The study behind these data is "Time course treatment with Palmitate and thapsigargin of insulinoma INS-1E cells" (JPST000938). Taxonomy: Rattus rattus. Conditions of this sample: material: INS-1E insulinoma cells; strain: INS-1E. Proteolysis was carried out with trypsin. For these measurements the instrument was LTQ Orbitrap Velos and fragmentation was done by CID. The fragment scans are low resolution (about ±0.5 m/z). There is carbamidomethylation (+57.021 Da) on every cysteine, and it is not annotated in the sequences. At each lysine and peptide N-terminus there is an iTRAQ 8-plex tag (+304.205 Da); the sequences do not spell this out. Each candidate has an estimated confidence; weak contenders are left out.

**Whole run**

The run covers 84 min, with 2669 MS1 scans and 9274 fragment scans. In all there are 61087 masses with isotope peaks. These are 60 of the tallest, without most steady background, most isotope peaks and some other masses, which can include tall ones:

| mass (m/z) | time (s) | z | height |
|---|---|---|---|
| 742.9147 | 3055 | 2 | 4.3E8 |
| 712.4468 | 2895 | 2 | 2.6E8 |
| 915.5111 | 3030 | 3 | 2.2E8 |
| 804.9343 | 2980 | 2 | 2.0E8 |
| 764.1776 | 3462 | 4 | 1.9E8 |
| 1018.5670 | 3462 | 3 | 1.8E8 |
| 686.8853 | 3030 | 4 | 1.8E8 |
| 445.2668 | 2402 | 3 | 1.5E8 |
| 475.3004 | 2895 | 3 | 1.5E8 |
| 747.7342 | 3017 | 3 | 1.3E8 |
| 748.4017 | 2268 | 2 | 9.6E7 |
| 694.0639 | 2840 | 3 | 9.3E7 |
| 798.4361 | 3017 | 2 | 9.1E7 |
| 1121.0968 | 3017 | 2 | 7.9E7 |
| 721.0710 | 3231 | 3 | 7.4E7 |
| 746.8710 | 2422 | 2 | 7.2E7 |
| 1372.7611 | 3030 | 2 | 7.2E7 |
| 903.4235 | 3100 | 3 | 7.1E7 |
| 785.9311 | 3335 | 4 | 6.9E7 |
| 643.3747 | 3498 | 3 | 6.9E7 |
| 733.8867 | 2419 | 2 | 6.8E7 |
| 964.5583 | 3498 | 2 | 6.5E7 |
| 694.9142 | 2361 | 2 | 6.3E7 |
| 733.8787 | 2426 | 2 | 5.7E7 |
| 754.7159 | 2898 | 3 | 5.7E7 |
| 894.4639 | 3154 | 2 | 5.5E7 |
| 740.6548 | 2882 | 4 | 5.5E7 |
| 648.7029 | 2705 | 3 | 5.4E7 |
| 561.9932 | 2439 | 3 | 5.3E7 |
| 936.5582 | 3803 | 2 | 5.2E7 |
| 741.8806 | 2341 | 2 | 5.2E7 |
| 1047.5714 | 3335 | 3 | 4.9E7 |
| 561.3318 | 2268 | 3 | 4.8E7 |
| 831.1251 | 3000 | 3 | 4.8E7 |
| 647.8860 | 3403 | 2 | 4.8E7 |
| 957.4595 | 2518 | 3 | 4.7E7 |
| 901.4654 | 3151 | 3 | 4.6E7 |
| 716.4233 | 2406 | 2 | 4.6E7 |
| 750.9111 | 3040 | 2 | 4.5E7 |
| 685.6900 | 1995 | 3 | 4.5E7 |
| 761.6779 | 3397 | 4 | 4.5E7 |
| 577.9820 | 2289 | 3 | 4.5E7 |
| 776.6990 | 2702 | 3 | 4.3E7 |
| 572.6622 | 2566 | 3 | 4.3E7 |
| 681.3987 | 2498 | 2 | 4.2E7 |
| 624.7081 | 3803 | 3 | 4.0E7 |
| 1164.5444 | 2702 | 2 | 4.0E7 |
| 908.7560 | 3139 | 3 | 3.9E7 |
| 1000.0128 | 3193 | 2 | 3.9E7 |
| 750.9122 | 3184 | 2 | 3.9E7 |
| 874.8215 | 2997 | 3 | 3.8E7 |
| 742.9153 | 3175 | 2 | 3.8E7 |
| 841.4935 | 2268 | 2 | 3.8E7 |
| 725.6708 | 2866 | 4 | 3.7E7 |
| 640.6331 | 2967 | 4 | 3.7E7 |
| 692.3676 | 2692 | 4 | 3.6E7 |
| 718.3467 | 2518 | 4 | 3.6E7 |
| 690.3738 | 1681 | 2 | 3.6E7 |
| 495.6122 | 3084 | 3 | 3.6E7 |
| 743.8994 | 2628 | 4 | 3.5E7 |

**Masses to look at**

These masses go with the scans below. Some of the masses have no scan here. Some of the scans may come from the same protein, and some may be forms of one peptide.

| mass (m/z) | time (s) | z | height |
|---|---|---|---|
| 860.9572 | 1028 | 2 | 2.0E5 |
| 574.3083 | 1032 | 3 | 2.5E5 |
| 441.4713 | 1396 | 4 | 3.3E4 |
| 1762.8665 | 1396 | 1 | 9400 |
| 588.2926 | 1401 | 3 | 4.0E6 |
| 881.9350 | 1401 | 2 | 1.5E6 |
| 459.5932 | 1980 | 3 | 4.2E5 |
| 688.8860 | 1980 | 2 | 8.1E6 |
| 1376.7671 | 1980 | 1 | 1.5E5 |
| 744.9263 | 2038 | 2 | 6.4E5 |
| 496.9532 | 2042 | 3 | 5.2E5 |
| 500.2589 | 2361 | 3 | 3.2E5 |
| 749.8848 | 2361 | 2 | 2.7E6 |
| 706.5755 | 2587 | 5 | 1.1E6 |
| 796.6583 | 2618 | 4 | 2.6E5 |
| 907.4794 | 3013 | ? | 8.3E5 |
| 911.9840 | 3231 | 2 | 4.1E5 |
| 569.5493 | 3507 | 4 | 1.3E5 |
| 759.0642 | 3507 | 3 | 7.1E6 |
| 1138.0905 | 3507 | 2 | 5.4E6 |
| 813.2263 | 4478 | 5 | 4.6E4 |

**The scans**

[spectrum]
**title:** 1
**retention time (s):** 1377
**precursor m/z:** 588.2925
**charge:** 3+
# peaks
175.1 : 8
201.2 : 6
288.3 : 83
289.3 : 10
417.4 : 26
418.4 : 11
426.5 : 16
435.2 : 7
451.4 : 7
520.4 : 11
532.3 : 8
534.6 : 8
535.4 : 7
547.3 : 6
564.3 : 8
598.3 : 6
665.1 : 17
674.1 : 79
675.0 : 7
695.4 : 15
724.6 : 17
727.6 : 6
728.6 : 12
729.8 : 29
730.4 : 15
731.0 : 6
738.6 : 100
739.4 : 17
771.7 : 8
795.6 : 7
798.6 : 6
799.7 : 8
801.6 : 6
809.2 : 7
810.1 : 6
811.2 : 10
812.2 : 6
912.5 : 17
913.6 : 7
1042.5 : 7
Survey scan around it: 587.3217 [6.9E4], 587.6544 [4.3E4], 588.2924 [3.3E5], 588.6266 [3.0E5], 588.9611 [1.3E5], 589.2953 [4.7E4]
Candidate peptides:
1) TNYNDRYDEIR, confident, 99%
Source protein: 60S ribosomal protein L7a (AABR07003273.1, A0A0G2K6A5, Rattus norvegicus)
Peak assignments:
mz,ion
175.1,y1
288.3,y2
417.4,y3 or y6-H2O++
426.5,y6++
520.4,b2
665.1,b8-H2O++
674.1,b8++
695.4,y5
738.6,b9++
912.5,b5
913.6,b5 M+1

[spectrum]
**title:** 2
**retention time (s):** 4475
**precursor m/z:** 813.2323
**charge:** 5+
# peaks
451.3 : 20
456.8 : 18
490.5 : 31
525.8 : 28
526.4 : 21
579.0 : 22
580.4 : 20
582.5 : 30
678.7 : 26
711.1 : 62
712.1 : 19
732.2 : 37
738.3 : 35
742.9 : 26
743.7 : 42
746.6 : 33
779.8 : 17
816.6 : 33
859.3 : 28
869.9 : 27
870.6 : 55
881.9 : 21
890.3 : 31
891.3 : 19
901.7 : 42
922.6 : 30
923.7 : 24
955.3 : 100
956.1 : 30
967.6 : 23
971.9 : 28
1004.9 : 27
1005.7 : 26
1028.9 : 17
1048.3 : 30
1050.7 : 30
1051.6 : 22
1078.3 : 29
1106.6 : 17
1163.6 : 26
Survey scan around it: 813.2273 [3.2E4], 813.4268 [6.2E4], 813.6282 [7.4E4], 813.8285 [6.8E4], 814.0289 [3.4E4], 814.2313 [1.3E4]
Candidate peptides:
1) FQSAAIGALQEASEAYLVGLFEDTNLCAIH(+15.99)AK, doubtful, 35%
Source protein: Histone H3.3 (H3-3b, P84245, Rattus norvegicus), if the peptide is right
Peak assignments:
mz,ion
451.3,y1
580.4,b2
738.3,b4
859.3,y5
869.9,y12++
922.6,b6
971.9,b16++
1004.9,y24+++ or y15++
1050.7,b8
1051.6,b8 M+1
1163.6,b9

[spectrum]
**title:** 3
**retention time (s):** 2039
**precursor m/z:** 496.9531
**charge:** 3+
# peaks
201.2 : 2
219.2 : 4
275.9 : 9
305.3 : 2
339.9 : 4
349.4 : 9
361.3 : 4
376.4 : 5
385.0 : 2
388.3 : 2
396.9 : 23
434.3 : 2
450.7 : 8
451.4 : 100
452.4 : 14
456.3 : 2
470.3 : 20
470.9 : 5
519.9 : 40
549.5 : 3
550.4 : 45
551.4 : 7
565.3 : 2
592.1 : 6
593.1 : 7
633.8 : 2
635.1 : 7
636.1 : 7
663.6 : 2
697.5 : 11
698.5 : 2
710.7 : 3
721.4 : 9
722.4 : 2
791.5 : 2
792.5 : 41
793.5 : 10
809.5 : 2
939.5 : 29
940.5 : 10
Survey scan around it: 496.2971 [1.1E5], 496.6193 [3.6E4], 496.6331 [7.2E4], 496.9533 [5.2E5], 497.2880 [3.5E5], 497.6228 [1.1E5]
Candidate peptides:
1) ASEEAFVK, confident, 99%
Source protein: Clathrin light chain B (Cltb, P08082, Rattus norvegicus)
Peak assignments:
mz,ion
275.9,y2++
349.4,y3++
361.3,b4++
376.4,b1
396.9,b5++
434.3,y1-NH3
451.4,y1
452.4,y1 M+1
470.3,b6++
519.9,b7++
550.4,y2
551.4,y2 M+1
697.5,y3
698.5,y3 M+1
721.4,b4
722.4,b4 M+1
792.5,b5
793.5,b5 M+1
939.5,b6
940.5,b6 M+1

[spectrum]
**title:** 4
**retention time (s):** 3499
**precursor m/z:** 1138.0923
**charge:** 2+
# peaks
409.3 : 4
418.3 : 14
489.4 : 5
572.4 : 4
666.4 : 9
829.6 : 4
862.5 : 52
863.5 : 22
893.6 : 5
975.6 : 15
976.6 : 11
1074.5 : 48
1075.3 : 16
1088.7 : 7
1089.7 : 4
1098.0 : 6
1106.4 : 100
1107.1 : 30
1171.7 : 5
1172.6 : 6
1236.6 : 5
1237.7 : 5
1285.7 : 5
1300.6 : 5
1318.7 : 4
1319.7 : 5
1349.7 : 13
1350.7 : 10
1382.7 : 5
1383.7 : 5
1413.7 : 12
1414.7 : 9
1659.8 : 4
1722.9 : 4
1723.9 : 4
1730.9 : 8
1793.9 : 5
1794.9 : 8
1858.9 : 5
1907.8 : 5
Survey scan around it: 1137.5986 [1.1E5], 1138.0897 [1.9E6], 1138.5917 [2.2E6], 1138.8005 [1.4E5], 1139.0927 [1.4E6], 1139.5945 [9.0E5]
Candidate peptides:
1) LAM(+15.99)QEFM(+15.99)ILPVGAESFR, confident, 99%
Source protein: Gamma-enolase (Eno2, P07323, Rattus norvegicus)
Peak assignments:
mz,ion
409.3,y3
418.3,b1
489.4,b2
666.4,y6
862.5,y8
863.5,y8 M+1
893.6,b5
975.6,y9
976.6,y9 M+1
1088.7,y10
1089.7,y10 M+1
1300.6,b8
1382.7,y12
1383.7,y12 M+1
1413.7,b9
1414.7,b9 M+1

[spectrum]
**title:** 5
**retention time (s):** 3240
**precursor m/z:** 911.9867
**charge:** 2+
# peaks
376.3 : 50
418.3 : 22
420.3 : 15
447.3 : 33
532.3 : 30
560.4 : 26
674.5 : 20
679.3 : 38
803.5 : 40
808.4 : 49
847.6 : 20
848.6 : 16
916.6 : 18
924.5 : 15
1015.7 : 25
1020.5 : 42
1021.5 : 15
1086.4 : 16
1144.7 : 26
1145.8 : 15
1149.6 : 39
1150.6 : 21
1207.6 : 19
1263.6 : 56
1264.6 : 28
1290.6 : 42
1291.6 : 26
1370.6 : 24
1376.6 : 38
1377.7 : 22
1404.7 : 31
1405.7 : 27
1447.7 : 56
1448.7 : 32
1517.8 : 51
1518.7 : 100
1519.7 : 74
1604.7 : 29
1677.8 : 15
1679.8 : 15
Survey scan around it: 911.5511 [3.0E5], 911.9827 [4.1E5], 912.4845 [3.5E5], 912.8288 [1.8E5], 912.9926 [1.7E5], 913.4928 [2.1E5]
Candidate peptides:
1) AALNELVECVGSTR, confident, 99%
Source protein: Serine/threonine-protein phosphatase 2A 56 kDa regulatory subunit beta isoform (Ppp2r5b, Q80W83, Rattus norvegicus)
Peak assignments:
mz,ion
376.3,b1
420.3,y4
447.3,b2
532.3,a3
560.4,b3
674.5,b4
679.3,y6
803.5,b5
808.4,y7
916.6,b6
1015.7,b7
1020.5,y9
1021.5,y9 M+1
1144.7,b8
1145.8,b8 M+1
1149.6,y10
1150.6,y10 M+1
1263.6,y11
1264.6,y11 M+1
1376.6,y12
1377.7,y12 M+1
1447.7,y13
1448.7,y13 M+1

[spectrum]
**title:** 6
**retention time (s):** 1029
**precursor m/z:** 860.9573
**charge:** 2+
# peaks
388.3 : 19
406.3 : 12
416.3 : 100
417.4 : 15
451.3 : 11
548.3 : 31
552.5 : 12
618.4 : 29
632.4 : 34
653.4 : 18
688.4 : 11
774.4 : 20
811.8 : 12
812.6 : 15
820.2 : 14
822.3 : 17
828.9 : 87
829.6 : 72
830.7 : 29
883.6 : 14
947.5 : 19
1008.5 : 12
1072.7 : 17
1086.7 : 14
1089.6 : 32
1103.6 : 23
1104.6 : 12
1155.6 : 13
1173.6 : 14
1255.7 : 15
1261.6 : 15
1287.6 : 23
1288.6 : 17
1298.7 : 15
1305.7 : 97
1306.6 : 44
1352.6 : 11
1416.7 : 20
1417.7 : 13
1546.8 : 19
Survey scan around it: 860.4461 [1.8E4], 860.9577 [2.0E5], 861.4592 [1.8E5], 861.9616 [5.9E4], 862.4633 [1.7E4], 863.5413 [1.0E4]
Candidate peptides:
1) TPDRVSETDIQR, confident, 99%
Source protein: Neuroendocrine protein 7B2 (Scg5, P27682, Rattus norvegicus)
Peak assignments:
mz,ion
406.3,b1
416.3,y3
417.4,y3 M+1
552.5,y9++
618.4,b3
632.4,y5
653.4,b9++
774.4,b4
947.5,y8
1072.7,b7-NH3
1086.7,y9-NH3
1089.6,b7
1103.6,y9
1104.6,y9 M+1
1173.6,b8-NH3
1287.6,b9-H2O
1288.6,b9-H2O M+1
1298.7,y11-NH3
1305.7,b9
1306.6,b9 M+1
1546.8,b11

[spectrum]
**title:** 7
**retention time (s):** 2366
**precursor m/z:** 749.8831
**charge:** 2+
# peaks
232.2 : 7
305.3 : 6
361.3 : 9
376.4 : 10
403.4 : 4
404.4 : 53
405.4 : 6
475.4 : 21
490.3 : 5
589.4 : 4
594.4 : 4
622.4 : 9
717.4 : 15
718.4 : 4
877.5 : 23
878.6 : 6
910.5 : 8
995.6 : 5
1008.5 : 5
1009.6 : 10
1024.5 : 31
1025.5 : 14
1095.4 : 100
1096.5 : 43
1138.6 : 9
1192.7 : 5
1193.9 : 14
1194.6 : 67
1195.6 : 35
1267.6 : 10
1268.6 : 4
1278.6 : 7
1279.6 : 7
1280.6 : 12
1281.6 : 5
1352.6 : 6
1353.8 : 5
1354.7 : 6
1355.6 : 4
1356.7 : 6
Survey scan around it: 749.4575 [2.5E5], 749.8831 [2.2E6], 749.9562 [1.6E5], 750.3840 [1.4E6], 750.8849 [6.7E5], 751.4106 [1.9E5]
Candidate peptides:
1) VAFCGAVEEGR, confident, 99%
Source protein: Aldehyde dehydrogenase family 16 member A1 (Aldh16a1, Q3T1L0, Rattus norvegicus)
Peak assignments:
mz,ion
232.2,y2
361.3,y3
376.4,a1
404.4,b1
405.4,b1 M+1
475.4,b2
490.3,y4
589.4,y5
594.4,a3
622.4,b3
717.4,y7
718.4,y7 M+1
877.5,y8
878.6,y8 M+1
910.5,b6
1009.6,b7
1024.5,y9
1025.5,y9 M+1
1095.4,y10
1096.5,y10 M+1
1138.6,b8
1267.6,b9
1268.6,b9 M+1

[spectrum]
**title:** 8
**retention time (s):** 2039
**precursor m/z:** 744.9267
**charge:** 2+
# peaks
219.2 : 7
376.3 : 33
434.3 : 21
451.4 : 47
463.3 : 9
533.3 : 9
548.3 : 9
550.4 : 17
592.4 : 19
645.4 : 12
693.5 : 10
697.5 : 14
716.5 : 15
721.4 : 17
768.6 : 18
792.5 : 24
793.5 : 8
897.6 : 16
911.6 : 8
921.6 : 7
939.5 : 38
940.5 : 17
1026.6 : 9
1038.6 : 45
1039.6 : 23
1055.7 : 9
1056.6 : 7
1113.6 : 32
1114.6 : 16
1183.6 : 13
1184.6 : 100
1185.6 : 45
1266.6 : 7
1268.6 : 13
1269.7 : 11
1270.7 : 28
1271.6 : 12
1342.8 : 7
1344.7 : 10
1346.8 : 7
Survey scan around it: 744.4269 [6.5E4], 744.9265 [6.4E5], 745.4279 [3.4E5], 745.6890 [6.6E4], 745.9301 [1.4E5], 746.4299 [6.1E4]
Same neutral mass as scan 3, in a different charge state and at about the same time. Shared peaks include that scan's b1, b4, b5, b6, y1, y2 and y3.
Candidate peptides:
1) ASEEAFVK, confident, 99%
Source protein: Clathrin light chain B (Cltb, P08082, Rattus norvegicus)
Peak assignments:
mz,ion
376.3,b1
434.3,y1-NH3
451.4,y1
463.3,b2
548.3,y7-H2O++
550.4,y2
592.4,b3
697.5,y3
721.4,b4
768.6,y4
792.5,b5
793.5,b5 M+1
897.6,y5
911.6,a6
921.6,b6-H2O
939.5,b6
940.5,b6 M+1
1026.6,y6
1038.6,b7
1039.6,b7 M+1
1113.6,y7
1114.6,y7 M+1

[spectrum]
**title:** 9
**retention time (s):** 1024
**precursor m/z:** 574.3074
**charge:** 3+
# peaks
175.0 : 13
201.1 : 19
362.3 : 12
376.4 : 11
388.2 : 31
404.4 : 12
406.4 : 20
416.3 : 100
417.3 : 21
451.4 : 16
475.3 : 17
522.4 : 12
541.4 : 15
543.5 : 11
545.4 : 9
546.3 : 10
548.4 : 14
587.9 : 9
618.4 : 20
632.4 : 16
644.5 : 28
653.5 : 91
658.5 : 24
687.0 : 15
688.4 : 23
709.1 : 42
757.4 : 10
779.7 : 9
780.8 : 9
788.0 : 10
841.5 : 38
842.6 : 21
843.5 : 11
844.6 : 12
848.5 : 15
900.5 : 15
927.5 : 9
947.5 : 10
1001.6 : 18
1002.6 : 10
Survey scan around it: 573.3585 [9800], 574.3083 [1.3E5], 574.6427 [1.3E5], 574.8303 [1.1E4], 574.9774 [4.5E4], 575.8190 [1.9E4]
The same neutral mass as scan 6, in a different charge state and at about the same time. Recurring here: scan 6's b1, b3, b9++, y3, y5 and y8.
Candidate peptides:
1) TPDRVSETDIQR, confident, 99%
Source protein: Neuroendocrine protein 7B2 (Scg5, P27682, Rattus norvegicus)
Peak assignments:
mz,ion
175.0,y1
388.2,b4++
406.4,b1
416.3,y3
417.3,y3 M+1
475.3,a2
543.5,y9-H2O++
545.4,b7++
618.4,b3
632.4,y5
644.5,b9-H2O++
653.5,b9++
658.5,y11++
757.4,b4-NH3
848.5,y7
947.5,y8

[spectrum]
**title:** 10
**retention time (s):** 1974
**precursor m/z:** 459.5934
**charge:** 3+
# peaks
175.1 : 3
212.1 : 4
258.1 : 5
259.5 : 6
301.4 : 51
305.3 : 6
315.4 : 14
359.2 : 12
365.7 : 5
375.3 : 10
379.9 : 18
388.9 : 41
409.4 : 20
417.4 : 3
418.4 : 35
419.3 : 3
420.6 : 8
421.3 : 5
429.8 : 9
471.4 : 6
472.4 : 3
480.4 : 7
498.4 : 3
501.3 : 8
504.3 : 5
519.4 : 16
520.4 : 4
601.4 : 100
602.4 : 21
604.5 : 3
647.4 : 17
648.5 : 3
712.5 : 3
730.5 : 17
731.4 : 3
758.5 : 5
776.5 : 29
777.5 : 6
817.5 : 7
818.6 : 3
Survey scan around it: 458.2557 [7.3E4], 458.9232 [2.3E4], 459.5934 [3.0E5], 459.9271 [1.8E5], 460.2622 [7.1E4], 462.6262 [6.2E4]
Candidate peptides:
1) LTQEPESIR, confident, 99%
Source protein: Clathrin light chain B (Cltb, P08082, Rattus norvegicus)
Peak assignments:
mz,ion
175.1,y1
301.4,y5++
365.7,y6++
375.3,y3
379.9,b4-H2O++
388.9,b4++
418.4,b1
419.3,b1 M+1
429.8,y7++
480.4,y8++
501.3,b2-H2O
504.3,y4
519.4,b2
520.4,b2 M+1
601.4,y5
602.4,y5 M+1
647.4,b3
648.5,b3 M+1
712.5,y6-H2O
730.5,y6
731.4,y6 M+1
758.5,b4-H2O
776.5,b4
777.5,b4 M+1

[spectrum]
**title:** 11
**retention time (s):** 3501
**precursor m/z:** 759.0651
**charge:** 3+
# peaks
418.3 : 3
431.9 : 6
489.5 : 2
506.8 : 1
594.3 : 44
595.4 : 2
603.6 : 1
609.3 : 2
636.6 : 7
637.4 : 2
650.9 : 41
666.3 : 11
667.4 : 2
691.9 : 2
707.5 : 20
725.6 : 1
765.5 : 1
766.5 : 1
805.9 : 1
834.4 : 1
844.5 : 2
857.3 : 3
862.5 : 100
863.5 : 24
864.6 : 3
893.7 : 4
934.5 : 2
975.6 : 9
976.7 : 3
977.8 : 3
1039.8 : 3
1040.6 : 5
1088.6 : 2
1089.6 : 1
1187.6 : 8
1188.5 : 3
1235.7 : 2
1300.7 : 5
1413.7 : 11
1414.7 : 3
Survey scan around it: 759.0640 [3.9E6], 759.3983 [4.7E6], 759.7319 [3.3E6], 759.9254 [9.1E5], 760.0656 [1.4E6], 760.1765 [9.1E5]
Same neutral mass as scan 4, in a different charge state and at about the same time. Recurring here: that scan's b2, b5, b8, b9, y6, y8, y9 and y10.
Candidate peptides:
1) LAM(+15.99)QEFM(+15.99)ILPVGAESFR, confident, 99%
Source protein: Gamma-enolase (Eno2, P07323, Rattus norvegicus)
Peak assignments:
mz,ion
418.3,b1
431.9,y8++
489.5,b2
594.3,b7++
609.3,y5
636.6,b3
637.4,b3 M+1
650.9,b8++
666.3,y6
667.4,y6 M+1
707.5,b9++
862.5,y8
863.5,y8 M+1
893.7,b5
975.6,y9
976.7,y9 M+1
1040.6,b6
1088.6,y10
1089.6,y10 M+1
1187.6,b7
1188.5,b7 M+1
1235.7,y11
1300.7,b8
1413.7,b9
1414.7,b9 M+1

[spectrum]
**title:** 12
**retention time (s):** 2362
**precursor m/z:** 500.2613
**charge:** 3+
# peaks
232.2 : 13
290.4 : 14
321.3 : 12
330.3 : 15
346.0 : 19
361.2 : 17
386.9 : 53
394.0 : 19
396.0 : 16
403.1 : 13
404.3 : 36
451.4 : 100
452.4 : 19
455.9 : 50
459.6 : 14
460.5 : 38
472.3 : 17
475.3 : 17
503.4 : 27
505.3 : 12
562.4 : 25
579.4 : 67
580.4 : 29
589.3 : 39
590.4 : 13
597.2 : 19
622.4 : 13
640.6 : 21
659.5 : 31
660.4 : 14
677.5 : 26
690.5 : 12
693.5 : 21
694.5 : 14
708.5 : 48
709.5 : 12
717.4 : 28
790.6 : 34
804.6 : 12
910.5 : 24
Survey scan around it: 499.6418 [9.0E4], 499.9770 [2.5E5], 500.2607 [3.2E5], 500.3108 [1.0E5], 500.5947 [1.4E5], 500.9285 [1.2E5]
Same neutral mass as scan 7, in a different charge state and at about the same time. Shared peaks include that scan's b1, b2, b3, b6, y2, y3, y5 and y7.
Candidate peptides:
1) VAFCGAVEEGR, fairly confident, 90%
Source protein: Aldehyde dehydrogenase family 16 member A1 (Aldh16a1, Q3T1L0, Rattus norvegicus)
Peak assignments:
mz,ion
232.2,y2
361.2,y3
404.3,b1
455.9,b6++
472.3,y4-H2O
475.3,b2
505.3,b7++
589.3,y5
590.4,y5 M+1
622.4,b3
717.4,y7
910.5,b6

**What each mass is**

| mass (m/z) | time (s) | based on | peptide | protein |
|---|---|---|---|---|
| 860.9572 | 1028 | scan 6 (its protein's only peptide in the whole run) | TPDRVSETDIQR | Scg5 (rests on one peptide) |
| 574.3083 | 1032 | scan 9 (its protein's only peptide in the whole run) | TPDRVSETDIQR | Scg5 (rests on one peptide) |
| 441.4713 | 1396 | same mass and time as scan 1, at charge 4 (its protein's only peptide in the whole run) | TNYNDRYDEIR | 60S ribosomal protein L7a (A0A0G2K6A5) (rests on one peptide) |
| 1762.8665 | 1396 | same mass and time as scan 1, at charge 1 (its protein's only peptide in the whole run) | TNYNDRYDEIR | 60S ribosomal protein L7a (A0A0G2K6A5) (rests on one peptide) |
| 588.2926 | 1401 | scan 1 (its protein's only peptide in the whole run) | TNYNDRYDEIR | 60S ribosomal protein L7a (A0A0G2K6A5) (rests on one peptide) |
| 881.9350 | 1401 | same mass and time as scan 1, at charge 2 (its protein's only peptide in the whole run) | TNYNDRYDEIR | 60S ribosomal protein L7a (A0A0G2K6A5) (rests on one peptide) |
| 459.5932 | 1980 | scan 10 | LTQEPESIR | Cltb |
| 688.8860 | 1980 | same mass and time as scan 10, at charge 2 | LTQEPESIR | Cltb |
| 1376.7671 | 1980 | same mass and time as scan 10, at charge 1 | LTQEPESIR | Cltb |
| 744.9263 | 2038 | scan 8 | ASEEAFVK | Cltb |
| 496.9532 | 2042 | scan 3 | ASEEAFVK | Cltb |
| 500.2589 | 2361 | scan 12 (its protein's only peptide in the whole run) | VAFCGAVEEGR | Aldh16a1 (rests on one peptide) |
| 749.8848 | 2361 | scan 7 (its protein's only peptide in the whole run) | VAFCGAVEEGR | Aldh16a1 (rests on one peptide) |
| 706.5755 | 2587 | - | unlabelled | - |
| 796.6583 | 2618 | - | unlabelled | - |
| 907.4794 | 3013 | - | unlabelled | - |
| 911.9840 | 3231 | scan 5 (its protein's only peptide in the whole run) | AALNELVECVGSTR | Ppp2r5b (rests on one peptide) |
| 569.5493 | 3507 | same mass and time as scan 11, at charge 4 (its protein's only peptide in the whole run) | LAM(+15.99)QEFM(+15.99)ILPVGAESFR | Eno2 (rests on one peptide) |
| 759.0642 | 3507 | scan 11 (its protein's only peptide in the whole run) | LAM(+15.99)QEFM(+15.99)ILPVGAESFR | Eno2 (rests on one peptide) |
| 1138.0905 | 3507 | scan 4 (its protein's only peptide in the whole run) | LAM(+15.99)QEFM(+15.99)ILPVGAESFR | Eno2 (rests on one peptide) |
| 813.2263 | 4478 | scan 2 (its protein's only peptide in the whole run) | FQSAAIGALQEASEAYLVGLFEDTNLCAIH(+15.99)AK (only a guess) | H3-3b, if the peptide is right (rests on one peptide) |

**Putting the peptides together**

- Scans 3, 8 and 10: 2 peptides of Clathrin light chain B (Cltb, P08082, Rattus norvegicus). These scans cover residues 96-104 and 174-181 of its 229 residues.